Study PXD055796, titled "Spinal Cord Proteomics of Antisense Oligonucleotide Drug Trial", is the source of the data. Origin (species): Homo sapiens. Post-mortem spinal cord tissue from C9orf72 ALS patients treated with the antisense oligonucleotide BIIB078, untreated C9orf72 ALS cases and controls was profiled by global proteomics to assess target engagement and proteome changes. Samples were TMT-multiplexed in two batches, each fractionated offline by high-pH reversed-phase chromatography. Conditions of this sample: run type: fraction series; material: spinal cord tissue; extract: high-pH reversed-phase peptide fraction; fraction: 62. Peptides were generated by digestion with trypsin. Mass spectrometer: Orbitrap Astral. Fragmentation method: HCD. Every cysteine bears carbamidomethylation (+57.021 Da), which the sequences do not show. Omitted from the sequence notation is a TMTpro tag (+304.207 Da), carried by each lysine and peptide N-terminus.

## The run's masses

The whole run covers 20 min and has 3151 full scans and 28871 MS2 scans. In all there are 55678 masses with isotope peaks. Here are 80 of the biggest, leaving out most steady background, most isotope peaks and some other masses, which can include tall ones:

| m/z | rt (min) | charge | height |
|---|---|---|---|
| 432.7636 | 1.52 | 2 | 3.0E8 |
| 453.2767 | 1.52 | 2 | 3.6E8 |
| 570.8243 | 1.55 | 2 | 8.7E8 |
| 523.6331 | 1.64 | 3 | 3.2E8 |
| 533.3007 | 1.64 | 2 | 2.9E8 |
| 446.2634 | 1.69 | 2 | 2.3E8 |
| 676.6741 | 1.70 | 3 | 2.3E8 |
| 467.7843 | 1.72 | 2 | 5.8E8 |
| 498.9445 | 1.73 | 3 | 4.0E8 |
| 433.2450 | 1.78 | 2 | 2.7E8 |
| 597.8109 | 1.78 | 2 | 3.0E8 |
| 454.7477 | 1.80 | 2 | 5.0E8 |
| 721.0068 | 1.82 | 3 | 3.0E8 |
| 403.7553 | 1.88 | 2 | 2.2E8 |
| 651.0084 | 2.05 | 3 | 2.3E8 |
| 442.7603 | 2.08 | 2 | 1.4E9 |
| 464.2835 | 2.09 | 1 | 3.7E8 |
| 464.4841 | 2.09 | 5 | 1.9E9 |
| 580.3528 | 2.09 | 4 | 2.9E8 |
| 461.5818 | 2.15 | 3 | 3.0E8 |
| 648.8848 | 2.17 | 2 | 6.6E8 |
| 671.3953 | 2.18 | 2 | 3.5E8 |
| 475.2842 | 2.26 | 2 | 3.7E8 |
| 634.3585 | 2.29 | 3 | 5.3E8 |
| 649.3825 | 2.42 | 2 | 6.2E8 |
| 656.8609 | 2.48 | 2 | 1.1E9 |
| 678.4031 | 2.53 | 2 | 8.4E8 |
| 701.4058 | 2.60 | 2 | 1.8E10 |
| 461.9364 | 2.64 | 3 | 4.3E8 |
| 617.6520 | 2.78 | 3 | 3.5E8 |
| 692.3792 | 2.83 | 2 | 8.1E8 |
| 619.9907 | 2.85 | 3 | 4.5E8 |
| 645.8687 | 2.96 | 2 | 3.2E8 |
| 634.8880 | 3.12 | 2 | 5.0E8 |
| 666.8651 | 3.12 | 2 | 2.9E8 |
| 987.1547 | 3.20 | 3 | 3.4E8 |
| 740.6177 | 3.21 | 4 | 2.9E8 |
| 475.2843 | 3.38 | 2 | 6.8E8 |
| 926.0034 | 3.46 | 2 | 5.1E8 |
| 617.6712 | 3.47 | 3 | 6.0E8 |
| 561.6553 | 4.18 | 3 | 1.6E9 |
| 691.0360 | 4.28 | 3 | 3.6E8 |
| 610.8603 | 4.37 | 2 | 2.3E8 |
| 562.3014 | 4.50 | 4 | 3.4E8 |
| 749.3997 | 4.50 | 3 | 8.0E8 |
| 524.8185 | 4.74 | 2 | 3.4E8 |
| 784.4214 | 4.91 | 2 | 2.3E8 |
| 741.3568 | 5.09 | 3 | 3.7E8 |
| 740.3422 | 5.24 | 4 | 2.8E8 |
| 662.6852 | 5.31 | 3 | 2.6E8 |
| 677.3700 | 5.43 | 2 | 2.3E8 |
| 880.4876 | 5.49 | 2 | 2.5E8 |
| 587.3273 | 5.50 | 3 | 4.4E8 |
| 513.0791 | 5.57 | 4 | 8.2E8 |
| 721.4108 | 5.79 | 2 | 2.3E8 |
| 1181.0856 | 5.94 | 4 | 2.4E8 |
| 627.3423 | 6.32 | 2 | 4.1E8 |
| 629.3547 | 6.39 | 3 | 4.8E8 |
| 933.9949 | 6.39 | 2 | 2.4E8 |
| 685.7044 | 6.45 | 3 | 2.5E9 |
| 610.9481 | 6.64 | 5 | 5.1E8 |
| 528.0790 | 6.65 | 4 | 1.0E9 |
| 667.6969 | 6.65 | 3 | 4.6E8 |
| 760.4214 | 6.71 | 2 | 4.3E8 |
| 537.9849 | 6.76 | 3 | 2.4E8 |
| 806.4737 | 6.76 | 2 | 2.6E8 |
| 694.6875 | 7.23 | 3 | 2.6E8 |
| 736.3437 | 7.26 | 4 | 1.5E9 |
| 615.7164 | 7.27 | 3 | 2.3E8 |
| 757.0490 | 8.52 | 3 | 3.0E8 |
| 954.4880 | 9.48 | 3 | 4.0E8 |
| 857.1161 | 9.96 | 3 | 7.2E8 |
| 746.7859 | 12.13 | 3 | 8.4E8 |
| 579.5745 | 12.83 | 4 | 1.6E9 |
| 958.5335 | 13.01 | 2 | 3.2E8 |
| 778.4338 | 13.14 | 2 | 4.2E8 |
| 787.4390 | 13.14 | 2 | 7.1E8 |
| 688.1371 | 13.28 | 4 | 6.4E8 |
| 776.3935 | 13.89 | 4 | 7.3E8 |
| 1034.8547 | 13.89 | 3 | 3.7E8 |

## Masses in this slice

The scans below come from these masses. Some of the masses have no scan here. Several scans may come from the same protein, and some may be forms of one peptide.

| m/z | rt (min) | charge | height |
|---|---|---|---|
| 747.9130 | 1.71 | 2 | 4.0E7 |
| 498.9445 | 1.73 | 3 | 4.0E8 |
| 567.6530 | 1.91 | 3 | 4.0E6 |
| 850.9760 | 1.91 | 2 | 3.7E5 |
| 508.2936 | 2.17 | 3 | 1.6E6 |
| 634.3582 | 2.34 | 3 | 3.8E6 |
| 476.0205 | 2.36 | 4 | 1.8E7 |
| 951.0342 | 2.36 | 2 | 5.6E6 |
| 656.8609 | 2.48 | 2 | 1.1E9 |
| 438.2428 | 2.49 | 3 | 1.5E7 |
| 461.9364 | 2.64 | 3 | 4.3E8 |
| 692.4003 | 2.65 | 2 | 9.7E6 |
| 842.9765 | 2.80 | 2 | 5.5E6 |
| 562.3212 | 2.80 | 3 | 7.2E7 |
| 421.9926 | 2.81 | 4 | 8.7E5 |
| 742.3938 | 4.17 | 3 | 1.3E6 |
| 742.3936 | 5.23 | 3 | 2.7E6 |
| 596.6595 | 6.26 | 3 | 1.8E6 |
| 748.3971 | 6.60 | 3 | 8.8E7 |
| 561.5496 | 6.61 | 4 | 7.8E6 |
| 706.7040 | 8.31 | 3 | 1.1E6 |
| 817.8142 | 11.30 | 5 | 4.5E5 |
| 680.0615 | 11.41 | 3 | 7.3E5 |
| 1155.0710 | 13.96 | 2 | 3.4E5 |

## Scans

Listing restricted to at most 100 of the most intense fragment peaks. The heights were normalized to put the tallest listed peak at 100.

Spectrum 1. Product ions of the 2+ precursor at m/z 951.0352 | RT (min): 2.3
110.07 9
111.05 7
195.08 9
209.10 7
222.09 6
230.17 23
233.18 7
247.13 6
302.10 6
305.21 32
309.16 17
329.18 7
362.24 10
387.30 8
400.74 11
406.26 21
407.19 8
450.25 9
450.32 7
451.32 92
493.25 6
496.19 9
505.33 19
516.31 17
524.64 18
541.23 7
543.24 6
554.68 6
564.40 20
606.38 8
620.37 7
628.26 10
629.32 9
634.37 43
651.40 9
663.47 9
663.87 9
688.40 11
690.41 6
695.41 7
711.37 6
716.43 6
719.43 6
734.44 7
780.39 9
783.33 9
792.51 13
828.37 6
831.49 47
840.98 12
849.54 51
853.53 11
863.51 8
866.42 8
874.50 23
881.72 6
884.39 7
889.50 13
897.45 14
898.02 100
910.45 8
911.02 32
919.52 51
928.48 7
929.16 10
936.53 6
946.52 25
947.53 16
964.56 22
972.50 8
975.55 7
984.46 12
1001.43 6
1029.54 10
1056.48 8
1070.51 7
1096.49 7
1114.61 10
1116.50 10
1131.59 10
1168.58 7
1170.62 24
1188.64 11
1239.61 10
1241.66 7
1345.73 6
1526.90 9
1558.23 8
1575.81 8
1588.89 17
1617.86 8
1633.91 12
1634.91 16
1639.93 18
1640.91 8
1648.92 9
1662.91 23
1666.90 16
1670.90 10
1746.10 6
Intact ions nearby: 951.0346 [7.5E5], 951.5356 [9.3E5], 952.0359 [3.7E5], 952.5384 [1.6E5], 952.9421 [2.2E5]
Sequence: TVEM[Oxidation]RDGEVIK
Match confidence: 99%
What each peak is: y1 = 451.32; y2 = 564.40; y3 = 663.47; y4 = 792.51; y5 = 849.54; y6 = 964.56; b1 = 406.26; b2 = 505.33; b3 = 634.37; y6-NH3 = 947.53; a3 = 606.38; int(DGE) = 302.10; intact tag = 305.21

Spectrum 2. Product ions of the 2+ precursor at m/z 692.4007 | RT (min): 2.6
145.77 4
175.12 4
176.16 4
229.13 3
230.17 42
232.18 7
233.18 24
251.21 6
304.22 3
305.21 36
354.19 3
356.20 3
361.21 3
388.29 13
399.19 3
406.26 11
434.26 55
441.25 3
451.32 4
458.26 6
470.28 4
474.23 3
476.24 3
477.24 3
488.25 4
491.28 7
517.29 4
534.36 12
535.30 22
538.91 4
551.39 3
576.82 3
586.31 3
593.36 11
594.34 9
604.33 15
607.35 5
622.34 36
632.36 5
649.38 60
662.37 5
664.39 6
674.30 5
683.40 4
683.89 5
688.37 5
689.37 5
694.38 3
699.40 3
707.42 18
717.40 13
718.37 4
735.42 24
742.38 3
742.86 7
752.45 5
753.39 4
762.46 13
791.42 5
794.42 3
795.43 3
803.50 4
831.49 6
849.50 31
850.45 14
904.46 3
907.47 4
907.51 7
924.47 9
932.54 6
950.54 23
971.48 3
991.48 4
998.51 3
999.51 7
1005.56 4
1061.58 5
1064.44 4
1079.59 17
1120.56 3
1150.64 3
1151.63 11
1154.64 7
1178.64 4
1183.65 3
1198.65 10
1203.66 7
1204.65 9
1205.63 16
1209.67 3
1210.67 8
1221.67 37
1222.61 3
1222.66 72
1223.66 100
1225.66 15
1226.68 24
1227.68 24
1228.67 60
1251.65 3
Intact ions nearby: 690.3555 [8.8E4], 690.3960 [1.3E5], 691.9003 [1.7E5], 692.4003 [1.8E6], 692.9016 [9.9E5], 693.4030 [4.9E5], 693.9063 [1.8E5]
Sequence: ETSLDT[Dehydrated]K
Match confidence: 90%
What each peak is: y1 = 451.32; y2 = 534.36; y3 = 649.38; y4 = 762.46; y5 = 849.50; y6 = 950.54; b1 = 434.26; b2 = 535.30; b3 = 622.34; b4 = 735.42; b5 = 850.45; y3-NH3 = 632.36; y5-H2O = 831.49; y6-H2O = 932.54; b2-H2O = 517.29; b3-H2O = 604.33; b4-H2O = 717.40; a1 = 406.26; a3 = 594.34; a4 = 707.42; parent-H2O(2+) = 683.40; parent-NH3(2+) = 683.89; intact tag = 305.21

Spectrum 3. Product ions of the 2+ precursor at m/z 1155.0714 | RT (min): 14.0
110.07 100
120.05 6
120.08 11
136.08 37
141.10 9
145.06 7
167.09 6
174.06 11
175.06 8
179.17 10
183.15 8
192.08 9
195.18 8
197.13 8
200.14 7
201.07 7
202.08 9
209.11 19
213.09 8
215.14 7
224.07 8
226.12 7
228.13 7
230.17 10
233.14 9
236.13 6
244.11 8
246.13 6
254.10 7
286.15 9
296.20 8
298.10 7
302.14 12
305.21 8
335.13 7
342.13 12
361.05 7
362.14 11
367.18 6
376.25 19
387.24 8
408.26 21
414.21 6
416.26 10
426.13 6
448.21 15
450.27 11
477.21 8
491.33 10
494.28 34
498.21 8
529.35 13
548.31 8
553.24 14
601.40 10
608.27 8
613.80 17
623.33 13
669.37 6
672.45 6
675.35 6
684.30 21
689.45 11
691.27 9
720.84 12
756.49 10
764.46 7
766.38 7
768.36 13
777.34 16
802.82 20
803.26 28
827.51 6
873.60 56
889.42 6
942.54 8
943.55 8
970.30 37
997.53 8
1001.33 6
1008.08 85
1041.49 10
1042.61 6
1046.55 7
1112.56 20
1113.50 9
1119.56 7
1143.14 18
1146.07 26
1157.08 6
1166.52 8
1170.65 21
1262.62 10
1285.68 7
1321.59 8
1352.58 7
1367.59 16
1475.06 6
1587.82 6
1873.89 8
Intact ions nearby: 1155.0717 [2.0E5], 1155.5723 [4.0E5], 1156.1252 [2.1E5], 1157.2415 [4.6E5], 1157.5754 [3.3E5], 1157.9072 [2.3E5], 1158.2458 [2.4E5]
Sequence: MNSEEEDEVWQVIIGAR
Match confidence: 90%
What each peak is: y4 = 416.26; y5 = 529.35; y8 = 942.54; y10 = 1170.65; y11 = 1285.68; y16 = 1873.89; b4 = 766.38; b9 = 1367.59; y3-NH3 = 286.15; a1 = 408.26; parent-H2O(2+) = 1146.07; intact tag = 305.21; y8 M+1 = 943.55

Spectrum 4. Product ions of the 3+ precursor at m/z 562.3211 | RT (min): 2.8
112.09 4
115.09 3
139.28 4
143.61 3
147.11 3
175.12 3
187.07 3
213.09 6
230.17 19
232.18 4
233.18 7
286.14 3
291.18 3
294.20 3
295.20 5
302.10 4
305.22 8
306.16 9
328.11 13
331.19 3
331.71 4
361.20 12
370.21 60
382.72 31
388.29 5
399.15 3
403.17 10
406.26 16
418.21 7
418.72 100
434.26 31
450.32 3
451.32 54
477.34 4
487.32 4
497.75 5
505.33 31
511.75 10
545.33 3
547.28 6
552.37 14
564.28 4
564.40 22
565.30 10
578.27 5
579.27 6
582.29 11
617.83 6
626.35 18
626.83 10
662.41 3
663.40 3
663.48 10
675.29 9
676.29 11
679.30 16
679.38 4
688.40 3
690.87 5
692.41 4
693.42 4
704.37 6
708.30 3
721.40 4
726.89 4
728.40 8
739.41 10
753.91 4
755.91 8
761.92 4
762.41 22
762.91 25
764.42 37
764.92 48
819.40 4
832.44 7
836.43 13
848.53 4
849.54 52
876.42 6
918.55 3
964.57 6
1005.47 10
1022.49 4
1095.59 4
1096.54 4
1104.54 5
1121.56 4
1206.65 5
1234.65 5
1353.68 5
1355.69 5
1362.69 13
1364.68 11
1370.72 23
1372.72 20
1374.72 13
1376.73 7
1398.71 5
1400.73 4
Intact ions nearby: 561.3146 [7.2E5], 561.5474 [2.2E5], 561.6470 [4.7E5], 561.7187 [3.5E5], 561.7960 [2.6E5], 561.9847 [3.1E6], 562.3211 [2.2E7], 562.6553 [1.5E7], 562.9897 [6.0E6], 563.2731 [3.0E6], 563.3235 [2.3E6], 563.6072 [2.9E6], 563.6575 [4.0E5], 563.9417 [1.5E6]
Against scan 1, the neutral mass is about 216.11 Da lighter. The peaks in common include that scan's y1, y2, y3, y5 and y6.
Sequence: EMRDGEVIK
Match confidence: 99%
What each peak is: y1 = 451.32; y2 = 564.40; y3 = 663.48; y5 = 849.54; y6 = 964.57; y8(2+) = 626.35; b1 = 434.26; b2 = 565.30; b3 = 721.40; b3(2+) = 361.20; b4 = 836.43; b4(2+) = 418.72; b6 = 1022.49; b6(2+) = 511.75; b7 = 1121.56; b8 = 1234.65; b8(2+) = 617.83; b2-H2O = 547.28; b3-NH3 = 704.37; b4-NH3 = 819.40; b5-NH3 = 876.42; b6-NH3 = 1005.47; b7-NH3 = 1104.54; a1 = 406.26; a8 = 1206.65; int(GEV) = 286.14; int(DGE) = 302.10; int(MRD) = 403.17; immonium R-NH3 = 112.09; intact tag = 305.22

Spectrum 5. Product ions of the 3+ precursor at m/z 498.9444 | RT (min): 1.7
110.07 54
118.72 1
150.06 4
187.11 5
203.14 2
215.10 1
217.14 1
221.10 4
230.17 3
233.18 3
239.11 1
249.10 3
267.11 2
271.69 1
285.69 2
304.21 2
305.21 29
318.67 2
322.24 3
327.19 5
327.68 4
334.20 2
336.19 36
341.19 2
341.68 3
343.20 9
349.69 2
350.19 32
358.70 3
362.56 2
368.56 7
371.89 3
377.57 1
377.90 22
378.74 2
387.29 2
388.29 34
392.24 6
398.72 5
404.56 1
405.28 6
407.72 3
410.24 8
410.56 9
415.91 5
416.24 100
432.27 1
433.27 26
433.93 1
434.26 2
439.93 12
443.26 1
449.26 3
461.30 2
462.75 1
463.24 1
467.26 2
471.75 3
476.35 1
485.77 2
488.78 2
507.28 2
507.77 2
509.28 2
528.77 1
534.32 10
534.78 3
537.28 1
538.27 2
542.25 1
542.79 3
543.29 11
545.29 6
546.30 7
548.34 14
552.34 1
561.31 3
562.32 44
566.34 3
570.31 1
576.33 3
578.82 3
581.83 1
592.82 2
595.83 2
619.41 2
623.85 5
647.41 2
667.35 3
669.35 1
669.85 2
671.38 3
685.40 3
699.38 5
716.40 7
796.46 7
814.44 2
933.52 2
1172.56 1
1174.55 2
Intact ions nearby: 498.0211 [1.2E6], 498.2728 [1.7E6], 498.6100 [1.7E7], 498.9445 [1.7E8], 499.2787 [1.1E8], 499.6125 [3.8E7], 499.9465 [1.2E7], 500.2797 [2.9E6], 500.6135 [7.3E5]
Sequence: QEHKDVM
Match confidence: 99%
What each peak is: y1 = 150.06; y4 = 796.46; y5 = 933.52; y5(2+) = 467.26; b1 = 433.27; b2 = 562.32; b3 = 699.38; b3(2+) = 350.19; b4(2+) = 566.34; b5(2+) = 623.85; b2-NH3 = 545.29; b3-H2O(2+) = 341.19; b3-NH3(2+) = 341.68; a1 = 405.28; a2 = 534.32; a3 = 671.38; int(KDV) = 647.41; int(HKD) = 685.40; int(EHKD) = 814.44; immonium H = 110.07; intact tag = 305.21

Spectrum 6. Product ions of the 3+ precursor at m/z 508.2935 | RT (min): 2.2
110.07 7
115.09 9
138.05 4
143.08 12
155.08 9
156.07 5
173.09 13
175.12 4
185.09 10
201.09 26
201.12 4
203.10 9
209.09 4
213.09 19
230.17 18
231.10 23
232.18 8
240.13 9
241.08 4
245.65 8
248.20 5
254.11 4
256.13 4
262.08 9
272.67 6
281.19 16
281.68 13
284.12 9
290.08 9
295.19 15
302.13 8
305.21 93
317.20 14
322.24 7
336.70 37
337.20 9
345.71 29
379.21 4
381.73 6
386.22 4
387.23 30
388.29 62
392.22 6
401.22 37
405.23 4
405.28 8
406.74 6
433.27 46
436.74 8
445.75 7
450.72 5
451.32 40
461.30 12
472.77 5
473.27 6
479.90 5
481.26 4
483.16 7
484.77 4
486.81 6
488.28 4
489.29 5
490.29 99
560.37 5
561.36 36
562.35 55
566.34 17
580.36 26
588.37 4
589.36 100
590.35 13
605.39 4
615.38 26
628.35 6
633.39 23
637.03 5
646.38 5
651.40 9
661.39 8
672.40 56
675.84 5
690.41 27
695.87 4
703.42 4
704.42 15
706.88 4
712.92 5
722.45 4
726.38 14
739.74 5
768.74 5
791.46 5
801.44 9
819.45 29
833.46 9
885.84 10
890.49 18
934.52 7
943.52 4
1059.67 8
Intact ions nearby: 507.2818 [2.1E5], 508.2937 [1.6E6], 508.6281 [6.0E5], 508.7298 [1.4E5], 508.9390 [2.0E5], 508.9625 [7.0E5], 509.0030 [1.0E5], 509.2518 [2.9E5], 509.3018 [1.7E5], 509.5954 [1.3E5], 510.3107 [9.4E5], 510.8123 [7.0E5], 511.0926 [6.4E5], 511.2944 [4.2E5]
Sequence: QGVTEAAE[Dehydrated]K
Match confidence: 85%
What each peak is: y1 = 451.32; y2 = 562.35; y2(2+) = 281.68; y3 = 633.39; y3(2+) = 317.20; y4 = 704.42; y5 = 833.46; y6 = 934.52; b1 = 433.27; b2 = 490.29; b3 = 589.36; b4 = 690.41; b5 = 819.45; b6 = 890.49; y2-H2O(2+) = 272.67; y3-H2O = 615.38; b2-NH3 = 473.27; b4-H2O = 672.40; b5-H2O = 801.44; b7-H2O = 943.52; a1 = 405.28; a3 = 561.36; a5 = 791.46; int(AA-CO) = 115.09; int(AA) = 143.08; int(EA-CO) = 173.09; int(EA) = 201.09; int(VT) = 201.12; int(TE-CO) = 203.10; int(TE-H2O) = 213.09; int(TE) = 231.10; int(AAE[Dehydrated]) = 254.11; int(TEA-H2O) = 284.12; int(TEA) = 302.13; intact tag = 305.21

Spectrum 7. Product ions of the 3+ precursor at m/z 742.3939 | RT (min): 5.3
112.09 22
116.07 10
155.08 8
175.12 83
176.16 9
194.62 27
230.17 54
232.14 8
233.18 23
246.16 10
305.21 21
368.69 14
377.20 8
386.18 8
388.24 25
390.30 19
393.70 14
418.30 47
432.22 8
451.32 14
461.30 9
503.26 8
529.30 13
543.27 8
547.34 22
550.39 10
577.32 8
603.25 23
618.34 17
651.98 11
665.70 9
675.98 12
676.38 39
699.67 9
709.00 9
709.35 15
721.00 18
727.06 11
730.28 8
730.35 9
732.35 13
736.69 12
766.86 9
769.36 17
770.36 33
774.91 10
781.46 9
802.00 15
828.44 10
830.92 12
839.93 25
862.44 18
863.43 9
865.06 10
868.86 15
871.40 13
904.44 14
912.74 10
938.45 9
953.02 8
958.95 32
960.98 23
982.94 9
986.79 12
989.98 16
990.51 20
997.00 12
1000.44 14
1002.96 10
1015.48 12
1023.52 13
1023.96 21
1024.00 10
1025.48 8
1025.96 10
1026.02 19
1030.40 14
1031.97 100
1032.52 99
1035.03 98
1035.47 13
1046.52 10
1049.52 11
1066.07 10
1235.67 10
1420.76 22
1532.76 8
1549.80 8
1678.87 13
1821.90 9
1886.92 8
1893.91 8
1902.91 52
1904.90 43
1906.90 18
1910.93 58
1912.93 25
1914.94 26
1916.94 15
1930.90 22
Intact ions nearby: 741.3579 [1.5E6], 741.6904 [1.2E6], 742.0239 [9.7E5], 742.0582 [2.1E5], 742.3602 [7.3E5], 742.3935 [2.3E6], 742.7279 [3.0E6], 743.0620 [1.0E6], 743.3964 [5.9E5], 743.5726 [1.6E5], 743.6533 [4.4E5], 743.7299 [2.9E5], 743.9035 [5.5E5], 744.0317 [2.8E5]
Sequence: LEEEGQSLKD[Dehydrated]EMAR
Match confidence: 50%
Competing matches: LEEEGQSLKDE[Dehydrated]MAR, probability 35%; LEEEGQS[Dehydrated]LKDEMAR, probability 5%
Same sequence; the site is what is uncertain.
What each peak is (first sequence): y1 = 175.12; y2 = 246.16; y3 = 377.20; y5 = 603.25; y8 = 1235.67; y8(2+) = 618.34; y10 = 1420.76; y11 = 1549.80; y12 = 1678.87; y12(2+) = 839.93; y13(2+) = 904.44; b1 = 418.30; b2 = 547.34; b3 = 676.38; b5 = 862.44; b6 = 990.51; b13(2+) = 1026.02; y11-NH3 = 1532.76; y12-H2O(2+) = 830.92; a1 = 390.30; immonium R-NH3 = 112.09; intact tag = 305.21

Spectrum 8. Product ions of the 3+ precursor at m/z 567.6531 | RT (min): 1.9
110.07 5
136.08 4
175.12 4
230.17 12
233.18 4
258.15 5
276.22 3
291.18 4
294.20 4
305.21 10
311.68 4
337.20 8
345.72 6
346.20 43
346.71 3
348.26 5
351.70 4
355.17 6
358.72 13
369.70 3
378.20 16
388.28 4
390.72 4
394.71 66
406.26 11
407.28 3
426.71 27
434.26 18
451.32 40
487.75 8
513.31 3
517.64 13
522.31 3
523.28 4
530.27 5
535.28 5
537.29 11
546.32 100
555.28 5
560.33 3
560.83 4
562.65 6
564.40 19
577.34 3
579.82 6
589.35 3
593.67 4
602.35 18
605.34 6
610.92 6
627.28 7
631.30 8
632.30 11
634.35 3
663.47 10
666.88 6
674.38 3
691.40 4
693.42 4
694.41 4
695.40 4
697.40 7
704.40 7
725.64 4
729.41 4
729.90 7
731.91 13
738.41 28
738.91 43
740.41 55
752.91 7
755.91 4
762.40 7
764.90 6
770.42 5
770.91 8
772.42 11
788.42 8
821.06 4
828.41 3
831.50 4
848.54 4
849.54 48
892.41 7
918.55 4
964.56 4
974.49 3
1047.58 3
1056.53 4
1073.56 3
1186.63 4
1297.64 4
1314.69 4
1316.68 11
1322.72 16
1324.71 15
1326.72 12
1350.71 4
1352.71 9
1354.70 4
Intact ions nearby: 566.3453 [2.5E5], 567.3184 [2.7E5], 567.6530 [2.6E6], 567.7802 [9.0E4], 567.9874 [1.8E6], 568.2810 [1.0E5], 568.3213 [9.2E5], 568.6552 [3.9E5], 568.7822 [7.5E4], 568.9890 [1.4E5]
Compared with scan 4, this peptide measures about 16.00 Da heavier. Shared peaks include that scan's b1, y1, y2, y3, y5 and y6. Moved by the same mass, divided by the ion's charge: that scan's b4(2+) to 426.71, y8(2+) to 634.35.
Sequence: EM[Oxidation]RDGEVIK
Match confidence: 99%
What each peak is: y1 = 451.32; y2 = 564.40; y3 = 663.47; y5 = 849.54; y6 = 964.56; y7(2+) = 560.83; y8(2+) = 634.35; b1 = 434.26; b4(2+) = 426.71; y8-CH4SO(2+) = 602.35; b4-CH4SO = 788.42; b5-NH3 = 892.41; b8-CH4SO = 1186.63; a1 = 406.26; parent-CH4SO(3+) = 546.32; intact tag = 305.21

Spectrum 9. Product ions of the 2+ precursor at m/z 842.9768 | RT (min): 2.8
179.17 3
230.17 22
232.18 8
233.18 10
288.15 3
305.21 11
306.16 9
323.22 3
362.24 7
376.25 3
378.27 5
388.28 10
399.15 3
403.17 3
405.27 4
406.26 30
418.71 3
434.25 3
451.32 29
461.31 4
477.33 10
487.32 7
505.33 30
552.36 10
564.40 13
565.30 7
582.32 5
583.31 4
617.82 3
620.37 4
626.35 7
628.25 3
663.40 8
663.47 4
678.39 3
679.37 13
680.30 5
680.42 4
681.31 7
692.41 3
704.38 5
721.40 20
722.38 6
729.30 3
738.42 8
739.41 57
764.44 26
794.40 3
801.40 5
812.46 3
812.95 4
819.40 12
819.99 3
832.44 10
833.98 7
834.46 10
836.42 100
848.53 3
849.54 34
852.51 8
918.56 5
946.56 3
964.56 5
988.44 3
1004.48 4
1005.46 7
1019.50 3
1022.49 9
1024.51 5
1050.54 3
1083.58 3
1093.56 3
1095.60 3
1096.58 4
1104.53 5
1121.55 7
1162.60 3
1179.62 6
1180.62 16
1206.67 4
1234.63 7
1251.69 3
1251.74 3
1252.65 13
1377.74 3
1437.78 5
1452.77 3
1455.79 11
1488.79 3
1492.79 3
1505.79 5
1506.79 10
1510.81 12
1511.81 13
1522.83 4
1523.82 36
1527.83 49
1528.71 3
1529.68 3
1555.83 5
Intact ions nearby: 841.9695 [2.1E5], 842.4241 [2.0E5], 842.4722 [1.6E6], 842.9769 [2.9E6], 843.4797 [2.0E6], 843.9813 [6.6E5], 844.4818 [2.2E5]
The same neutral mass as scan 4, at another charge and at about the same time. Recurring here: scan 4's b8, b8(2+), y1, y2, y3, y5, y6 and y8(2+).
Sequence: EMRDGEVIK
Match confidence: 99%
What each peak is: y1 = 451.32; y2 = 564.40; y3 = 663.47; y5 = 849.54; y6 = 964.56; y8 = 1251.69; y8(2+) = 626.35; b1 = 434.25; b2 = 565.30; b3 = 721.40; b4 = 836.42; b4(2+) = 418.71; b6 = 1022.49; b7 = 1121.55; b8 = 1234.63; b8(2+) = 617.82; y6-H2O = 946.56; b4-NH3 = 819.40; b6-H2O = 1004.48; b6-NH3 = 1005.46; b7-NH3 = 1104.53; a1 = 406.26; a7 = 1093.56; parent-H2O(2+) = 833.98; parent-NH3(2+) = 834.46; int(MRD) = 403.17; intact tag = 305.21

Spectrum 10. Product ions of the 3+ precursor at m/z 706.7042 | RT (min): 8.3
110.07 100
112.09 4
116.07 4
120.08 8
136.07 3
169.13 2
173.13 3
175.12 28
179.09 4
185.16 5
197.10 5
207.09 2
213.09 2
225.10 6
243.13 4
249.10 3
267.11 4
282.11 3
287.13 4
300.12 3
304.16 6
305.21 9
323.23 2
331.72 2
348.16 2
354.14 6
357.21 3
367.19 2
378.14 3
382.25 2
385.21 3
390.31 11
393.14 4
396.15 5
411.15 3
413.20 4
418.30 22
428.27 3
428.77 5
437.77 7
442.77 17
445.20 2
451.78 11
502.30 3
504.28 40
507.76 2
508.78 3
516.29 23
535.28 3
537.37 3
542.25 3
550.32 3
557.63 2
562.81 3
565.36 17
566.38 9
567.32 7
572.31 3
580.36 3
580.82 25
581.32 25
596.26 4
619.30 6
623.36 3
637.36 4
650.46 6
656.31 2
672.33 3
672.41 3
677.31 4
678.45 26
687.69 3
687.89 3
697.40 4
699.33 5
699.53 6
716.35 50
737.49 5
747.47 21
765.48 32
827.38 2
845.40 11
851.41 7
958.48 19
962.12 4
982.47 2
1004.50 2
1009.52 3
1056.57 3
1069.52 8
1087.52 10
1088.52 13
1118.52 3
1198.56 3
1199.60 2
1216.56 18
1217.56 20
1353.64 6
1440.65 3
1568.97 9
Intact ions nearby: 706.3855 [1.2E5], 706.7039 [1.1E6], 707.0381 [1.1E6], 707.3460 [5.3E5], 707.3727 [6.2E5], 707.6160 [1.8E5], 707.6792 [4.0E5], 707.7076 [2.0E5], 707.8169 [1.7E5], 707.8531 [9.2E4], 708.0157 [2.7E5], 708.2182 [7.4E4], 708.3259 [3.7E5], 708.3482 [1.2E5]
Sequence: IFLSHEELEPDSIER
Match confidence: 99%
What each peak is: y1 = 175.12; y2 = 304.16; y4 = 504.28; y5 = 619.30; y6 = 716.35; y7 = 845.40; y8 = 958.48; y9 = 1087.52; y10 = 1216.56; y11 = 1353.64; y11(2+) = 677.31; y12 = 1440.65; b1 = 418.30; b2 = 565.36; b3 = 678.45; b4 = 765.48; b5(2+) = 451.78; b6(2+) = 516.29; b7(2+) = 580.82; b8(2+) = 637.36; y2-NH3 = 287.13; y6-NH3 = 699.33; y7-H2O = 827.38; y9-H2O = 1069.52; y10-H2O = 1198.56; b4-H2O = 747.47; b5-H2O(2+) = 442.77; a1 = 390.31; a2 = 537.37; a3 = 650.46; int(SH-CO) = 197.10; int(SH-H2O) = 207.09; int(PD) = 213.09; int(SH) = 225.10; int(EL) = 243.13; int(HE-H2O) = 249.10; int(HE) = 267.11; int(PDS-H2O) = 282.11; int(PDS) = 300.12; int(SHE) = 354.14; int(HEE-H2O) = 378.14; int(HEE) = 396.15; int(PDSI) = 413.20; int(PDSIE) = 542.25; immonium H = 110.07; immonium R-NH3 = 112.09; immonium F = 120.08; intact tag = 305.21; b7(2+) M+1 = 581.32; y9 M+1 = 1088.52; y10 M+1 = 1217.56

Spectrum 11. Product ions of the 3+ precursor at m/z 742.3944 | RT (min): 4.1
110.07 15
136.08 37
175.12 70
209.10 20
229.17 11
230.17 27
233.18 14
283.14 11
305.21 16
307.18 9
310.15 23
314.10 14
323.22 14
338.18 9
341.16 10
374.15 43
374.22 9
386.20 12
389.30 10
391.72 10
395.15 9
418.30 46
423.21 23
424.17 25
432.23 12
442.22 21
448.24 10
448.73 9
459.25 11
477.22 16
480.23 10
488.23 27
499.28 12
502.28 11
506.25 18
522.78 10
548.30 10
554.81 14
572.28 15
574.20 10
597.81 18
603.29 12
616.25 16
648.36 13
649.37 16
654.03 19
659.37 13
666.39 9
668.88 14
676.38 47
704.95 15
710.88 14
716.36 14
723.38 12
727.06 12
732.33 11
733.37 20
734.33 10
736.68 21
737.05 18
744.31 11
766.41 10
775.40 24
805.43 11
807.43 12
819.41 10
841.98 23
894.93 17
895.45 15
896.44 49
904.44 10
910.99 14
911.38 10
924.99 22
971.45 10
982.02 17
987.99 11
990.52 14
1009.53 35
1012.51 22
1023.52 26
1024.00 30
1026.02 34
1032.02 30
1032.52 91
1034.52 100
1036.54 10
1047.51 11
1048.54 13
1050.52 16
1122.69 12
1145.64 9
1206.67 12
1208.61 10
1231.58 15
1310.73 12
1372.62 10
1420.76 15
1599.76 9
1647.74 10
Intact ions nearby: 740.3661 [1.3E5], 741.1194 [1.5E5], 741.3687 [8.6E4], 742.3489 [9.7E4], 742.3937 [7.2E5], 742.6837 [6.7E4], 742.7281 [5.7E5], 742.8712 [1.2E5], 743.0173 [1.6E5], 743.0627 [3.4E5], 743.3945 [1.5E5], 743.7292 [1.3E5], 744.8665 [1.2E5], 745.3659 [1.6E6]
Sequence: LEEEGQSLKDE[Dehydrated]MAR
Match confidence: 70%
Competing matches: LEEEGQS[Dehydrated]LKDEMAR, probability 10%; LEEEGQSLKD[Dehydrated]EMAR, probability 10%
Same sequence; the site is what is uncertain.
What each peak is (first sequence): y1 = 175.12; y4 = 488.23; y10 = 1420.76; y10(2+) = 710.88; y11(2+) = 775.40; y13(2+) = 904.44; b1 = 418.30; b3 = 676.38; b4 = 805.43; b6 = 990.52; b11(2+) = 924.99; b13(2+) = 1026.02; y11-H2O(2+) = 766.41; y13-H2O(2+) = 895.45; b12-NH3(2+) = 982.02; int(GQSL) = 386.20; int(KDE[Dehydrated]) = 659.37; intact tag = 305.21

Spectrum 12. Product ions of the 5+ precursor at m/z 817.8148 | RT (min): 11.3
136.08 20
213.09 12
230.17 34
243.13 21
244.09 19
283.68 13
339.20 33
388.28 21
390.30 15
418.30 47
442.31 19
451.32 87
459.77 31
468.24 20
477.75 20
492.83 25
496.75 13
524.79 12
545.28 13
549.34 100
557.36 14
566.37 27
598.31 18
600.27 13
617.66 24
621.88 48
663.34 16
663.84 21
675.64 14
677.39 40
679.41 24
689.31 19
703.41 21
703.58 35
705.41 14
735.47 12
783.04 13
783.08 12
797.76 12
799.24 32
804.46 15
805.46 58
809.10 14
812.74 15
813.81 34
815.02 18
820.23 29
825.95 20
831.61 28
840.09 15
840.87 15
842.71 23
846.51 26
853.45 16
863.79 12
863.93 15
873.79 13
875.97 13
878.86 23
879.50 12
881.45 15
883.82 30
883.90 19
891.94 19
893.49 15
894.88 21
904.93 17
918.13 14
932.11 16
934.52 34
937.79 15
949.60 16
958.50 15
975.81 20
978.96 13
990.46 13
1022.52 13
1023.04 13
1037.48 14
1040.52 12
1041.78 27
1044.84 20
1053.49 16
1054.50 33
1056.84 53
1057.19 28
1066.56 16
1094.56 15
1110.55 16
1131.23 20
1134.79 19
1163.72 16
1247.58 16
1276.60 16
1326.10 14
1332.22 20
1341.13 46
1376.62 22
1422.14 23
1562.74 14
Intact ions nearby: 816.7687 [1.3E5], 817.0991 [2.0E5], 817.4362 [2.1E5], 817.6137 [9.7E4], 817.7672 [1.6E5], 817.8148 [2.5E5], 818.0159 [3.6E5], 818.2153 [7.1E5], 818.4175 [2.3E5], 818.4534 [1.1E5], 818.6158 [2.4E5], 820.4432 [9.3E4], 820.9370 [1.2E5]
Sequence: LMQQLQDLEECREELDTDEYEETKK
Match confidence: 99%
What each peak is: y1 = 451.32; y2(2+) = 442.31; y3(2+) = 492.83; y4(2+) = 557.36; y5(2+) = 621.88; y6(2+) = 703.41; y9(2+) = 875.97; y17(3+) = 937.79; b1 = 418.30; b2 = 549.34; b3 = 677.39; b4 = 805.46; b15(2+) = 1110.55; b20(2+) = 1422.14; a1 = 390.30; immonium Y = 136.08

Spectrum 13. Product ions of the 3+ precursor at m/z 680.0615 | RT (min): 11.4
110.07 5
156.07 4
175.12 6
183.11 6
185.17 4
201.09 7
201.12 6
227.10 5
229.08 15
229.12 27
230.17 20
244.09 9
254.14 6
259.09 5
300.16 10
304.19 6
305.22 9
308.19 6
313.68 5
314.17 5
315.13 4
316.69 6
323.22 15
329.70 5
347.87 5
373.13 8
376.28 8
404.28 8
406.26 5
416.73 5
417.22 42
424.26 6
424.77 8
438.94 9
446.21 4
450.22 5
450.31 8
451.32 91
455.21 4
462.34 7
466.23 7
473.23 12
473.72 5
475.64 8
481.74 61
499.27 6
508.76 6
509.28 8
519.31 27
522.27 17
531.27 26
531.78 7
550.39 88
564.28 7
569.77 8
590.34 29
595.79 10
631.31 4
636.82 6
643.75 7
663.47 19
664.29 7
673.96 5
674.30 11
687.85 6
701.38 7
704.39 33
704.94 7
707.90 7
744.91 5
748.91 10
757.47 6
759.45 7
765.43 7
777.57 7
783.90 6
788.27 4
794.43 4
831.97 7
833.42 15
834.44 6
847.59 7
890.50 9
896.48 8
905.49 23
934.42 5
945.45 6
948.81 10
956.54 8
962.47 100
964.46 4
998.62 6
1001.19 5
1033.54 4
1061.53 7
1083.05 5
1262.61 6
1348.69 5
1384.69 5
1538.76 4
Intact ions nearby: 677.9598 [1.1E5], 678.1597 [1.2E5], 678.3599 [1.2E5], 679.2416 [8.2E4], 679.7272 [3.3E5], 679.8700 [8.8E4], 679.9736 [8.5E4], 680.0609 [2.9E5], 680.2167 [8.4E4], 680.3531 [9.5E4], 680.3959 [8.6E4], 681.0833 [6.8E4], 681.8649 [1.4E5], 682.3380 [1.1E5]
Sequence: VDANEEVEALIVK with an M+1 precursor
Match confidence: 99%
What each peak is: y1 = 451.32; y2 = 550.39; y3 = 663.47; y5 = 847.59; b1 = 404.28; b2 = 519.31; b3 = 590.34; b4 = 704.39; b5 = 833.42; b6 = 962.47; b7 = 1061.53; b6-NH3 = 945.45; a1 = 376.28; a7 = 1033.54; int(VEA) = 300.16; int(EAL) = 314.17; int(ANE) = 315.13; int(NEE) = 373.13

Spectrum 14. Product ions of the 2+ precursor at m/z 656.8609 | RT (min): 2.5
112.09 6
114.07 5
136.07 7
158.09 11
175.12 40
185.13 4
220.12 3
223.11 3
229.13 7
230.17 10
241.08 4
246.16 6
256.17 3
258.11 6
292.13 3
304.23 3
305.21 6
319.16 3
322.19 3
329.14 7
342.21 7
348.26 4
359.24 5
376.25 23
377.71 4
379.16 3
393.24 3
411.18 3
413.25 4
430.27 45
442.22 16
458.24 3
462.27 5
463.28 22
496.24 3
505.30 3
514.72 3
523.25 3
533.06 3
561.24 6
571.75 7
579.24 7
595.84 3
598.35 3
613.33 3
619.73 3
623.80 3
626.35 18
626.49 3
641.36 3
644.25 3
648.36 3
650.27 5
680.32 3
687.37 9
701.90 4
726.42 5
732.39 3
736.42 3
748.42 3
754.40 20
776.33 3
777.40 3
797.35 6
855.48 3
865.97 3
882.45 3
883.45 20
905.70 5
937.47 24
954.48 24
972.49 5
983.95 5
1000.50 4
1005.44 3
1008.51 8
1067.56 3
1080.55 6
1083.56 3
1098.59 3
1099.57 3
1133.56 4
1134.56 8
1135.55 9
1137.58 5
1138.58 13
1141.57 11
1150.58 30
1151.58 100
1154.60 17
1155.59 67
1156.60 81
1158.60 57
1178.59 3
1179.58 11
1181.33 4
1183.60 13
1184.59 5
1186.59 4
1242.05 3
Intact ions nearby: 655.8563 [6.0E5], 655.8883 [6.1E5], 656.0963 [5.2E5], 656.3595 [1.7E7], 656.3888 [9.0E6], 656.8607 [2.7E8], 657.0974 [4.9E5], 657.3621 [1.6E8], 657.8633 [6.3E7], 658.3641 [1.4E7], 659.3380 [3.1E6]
Sequence: ASYQEALAR
Match confidence: 99%
What each peak is: y1 = 175.12; y2 = 246.16; y3 = 359.24; y4 = 430.27; y6 = 687.37; y8 = 937.47; b1 = 376.25; b2 = 463.28; b3 = 626.35; b4 = 754.40; b5 = 883.45; b6 = 954.48; b7 = 1067.56; y1-NH3 = 158.09; y2-NH3 = 229.13; y3-NH3 = 342.21; y4-NH3 = 413.25; a1 = 348.26; a3 = 598.35; parent-NH3(2+) = 648.36; int(ALA) = 256.17; int(QEA) = 329.14; int(SYQ) = 379.16; int(QEAL) = 442.22; immonium R-NH3 = 112.09; immonium Y = 136.07; intact tag = 305.21

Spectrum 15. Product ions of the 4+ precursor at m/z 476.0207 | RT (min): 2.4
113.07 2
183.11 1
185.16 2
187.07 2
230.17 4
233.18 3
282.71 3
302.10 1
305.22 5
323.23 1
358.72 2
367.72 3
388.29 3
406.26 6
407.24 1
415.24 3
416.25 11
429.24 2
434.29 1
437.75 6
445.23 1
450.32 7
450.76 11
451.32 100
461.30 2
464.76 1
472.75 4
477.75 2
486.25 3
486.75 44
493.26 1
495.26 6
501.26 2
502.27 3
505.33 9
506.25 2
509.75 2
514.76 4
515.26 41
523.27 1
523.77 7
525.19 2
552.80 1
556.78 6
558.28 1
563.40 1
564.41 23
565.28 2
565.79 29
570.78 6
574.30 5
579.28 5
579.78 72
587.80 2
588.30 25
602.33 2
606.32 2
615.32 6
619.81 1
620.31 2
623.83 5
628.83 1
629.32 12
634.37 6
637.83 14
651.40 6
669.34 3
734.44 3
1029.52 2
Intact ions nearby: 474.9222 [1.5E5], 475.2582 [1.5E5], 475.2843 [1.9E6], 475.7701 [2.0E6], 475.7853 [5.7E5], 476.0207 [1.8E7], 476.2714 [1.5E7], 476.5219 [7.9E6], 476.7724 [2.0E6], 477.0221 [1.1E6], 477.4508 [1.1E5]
Same neutral mass as scan 1, at another charge and at about the same time. Shared peaks include that scan's b1, b2, b3, y1 and y2.
Sequence: TVEM[Oxidation]RDGEVIK
Match confidence: 99%
What each peak is: y1 = 451.32; y2 = 564.41; y2(2+) = 282.71; b1 = 406.26; b2 = 505.33; b3 = 634.37; b8(2+) = 619.81; b9(2+) = 669.34; y1-NH3 = 434.29; int(DGE) = 302.10; intact tag = 305.22; b8(2+) M+1 = 620.31

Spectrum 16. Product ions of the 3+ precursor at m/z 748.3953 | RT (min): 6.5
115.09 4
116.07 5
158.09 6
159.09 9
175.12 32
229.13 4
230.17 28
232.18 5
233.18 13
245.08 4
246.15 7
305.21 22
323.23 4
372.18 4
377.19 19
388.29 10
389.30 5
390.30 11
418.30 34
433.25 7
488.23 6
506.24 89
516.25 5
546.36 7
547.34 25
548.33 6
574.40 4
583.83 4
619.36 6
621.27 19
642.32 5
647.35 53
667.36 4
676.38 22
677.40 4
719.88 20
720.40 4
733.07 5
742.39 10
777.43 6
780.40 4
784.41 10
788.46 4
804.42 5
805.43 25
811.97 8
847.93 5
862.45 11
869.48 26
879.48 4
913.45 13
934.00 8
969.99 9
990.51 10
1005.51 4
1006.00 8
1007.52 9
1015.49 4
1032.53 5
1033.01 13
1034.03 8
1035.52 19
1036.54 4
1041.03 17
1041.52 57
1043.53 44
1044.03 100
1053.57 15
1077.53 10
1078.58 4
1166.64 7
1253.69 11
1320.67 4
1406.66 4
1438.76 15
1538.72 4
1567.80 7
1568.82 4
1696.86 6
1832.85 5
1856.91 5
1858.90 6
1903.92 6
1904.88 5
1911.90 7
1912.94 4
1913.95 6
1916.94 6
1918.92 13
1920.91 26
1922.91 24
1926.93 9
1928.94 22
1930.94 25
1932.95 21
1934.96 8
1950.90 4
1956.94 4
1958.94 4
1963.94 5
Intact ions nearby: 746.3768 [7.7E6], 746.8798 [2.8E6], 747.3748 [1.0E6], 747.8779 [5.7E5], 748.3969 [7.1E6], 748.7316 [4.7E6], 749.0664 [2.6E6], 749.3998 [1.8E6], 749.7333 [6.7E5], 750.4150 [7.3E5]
Sequence: LEEEGQSLKDEMAR
Match confidence: 99%
What each peak is: y1 = 175.12; y2 = 246.15; y3 = 377.19; y4 = 506.24; y5 = 621.27; y6 = 1053.57; y7 = 1166.64; y7(2+) = 583.83; y8 = 1253.69; y10 = 1438.76; y10(2+) = 719.88; y11 = 1567.80; y11(2+) = 784.41; y12 = 1696.86; y13(2+) = 913.45; b1 = 418.30; b2 = 547.34; b3 = 676.38; b4 = 805.43; b5 = 862.45; b6 = 990.51; b7 = 1077.53; b9(2+) = 811.97; b10(2+) = 869.48; b11(2+) = 934.00; y1-NH3 = 158.09; y2-NH3 = 229.13; y4-H2O = 488.23; y6-NH3 = 1036.54; a1 = 390.30; a4 = 777.43; parent-H2O(3+) = 742.39; intact tag = 305.21

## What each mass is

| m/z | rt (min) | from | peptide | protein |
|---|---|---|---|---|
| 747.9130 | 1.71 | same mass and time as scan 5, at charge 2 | QEHKDVM | GFAP |
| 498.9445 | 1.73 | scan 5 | QEHKDVM | GFAP |
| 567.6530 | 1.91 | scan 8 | EM[Oxidation]RDGEVIK | GFAP |
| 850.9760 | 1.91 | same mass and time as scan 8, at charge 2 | EM[Oxidation]RDGEVIK | GFAP |
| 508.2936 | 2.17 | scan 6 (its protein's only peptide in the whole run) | QGVTEAAE[Dehydrated]K | SNCB (or a close relative) (rests on one peptide) |
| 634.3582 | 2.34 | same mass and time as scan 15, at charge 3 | TVEM[Oxidation]RDGEVIK | GFAP |
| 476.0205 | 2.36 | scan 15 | TVEM[Oxidation]RDGEVIK | GFAP |
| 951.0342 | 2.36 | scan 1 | TVEM[Oxidation]RDGEVIK | GFAP |
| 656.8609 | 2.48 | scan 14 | ASYQEALAR | GFAP |
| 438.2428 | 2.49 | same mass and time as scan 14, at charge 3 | ASYQEALAR | GFAP |
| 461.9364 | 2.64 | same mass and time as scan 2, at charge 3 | ETSLDT[Dehydrated]K | GFAP |
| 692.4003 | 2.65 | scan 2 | ETSLDT[Dehydrated]K | GFAP |
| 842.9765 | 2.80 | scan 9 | EMRDGEVIK | GFAP |
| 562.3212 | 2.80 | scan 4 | EMRDGEVIK | GFAP |
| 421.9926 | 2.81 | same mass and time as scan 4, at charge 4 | EMRDGEVIK | GFAP |
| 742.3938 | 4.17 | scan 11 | LEEEGQSLKDE[Dehydrated]MAR (site uncertain) | GFAP |
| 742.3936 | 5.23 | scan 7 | LEEEGQSLKD[Dehydrated]EMAR (site uncertain) | GFAP |
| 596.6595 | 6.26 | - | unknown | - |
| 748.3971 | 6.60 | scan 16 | LEEEGQSLKDEMAR | GFAP |
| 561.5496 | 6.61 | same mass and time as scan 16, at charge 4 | LEEEGQSLKDEMAR | GFAP |
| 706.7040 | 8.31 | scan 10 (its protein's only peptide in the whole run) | IFLSHEELEPDSIER | ABCC1 (rests on one peptide) |
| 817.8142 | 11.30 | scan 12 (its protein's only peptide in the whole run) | LMQQLQDLEECREELDTDEYEETKK | LZIC (rests on one peptide) |
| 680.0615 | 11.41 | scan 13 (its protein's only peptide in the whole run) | VDANEEVEALIVK with an M+1 precursor | ABCC1 (rests on one peptide) |
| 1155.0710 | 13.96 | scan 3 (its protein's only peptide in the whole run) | MNSEEEDEVWQVIIGAR | DIABLO (rests on one peptide) |

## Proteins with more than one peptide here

- Scans 1, 2, 4, 5, 7, 8, 9, 11, 14, 15 and 16: 6 peptides of Glial fibrillary acidic protein (GFAP, P14136). These scans cover residues 322-344, 391-397, 412-422 and 426-432 of its 432 residues.
- Scans 10 and 13: 2 peptides of Multidrug resistance-associated protein 1 (ABCC1, P33527). These scans cover residues 291-303 and 618-632 of its 1531 residues.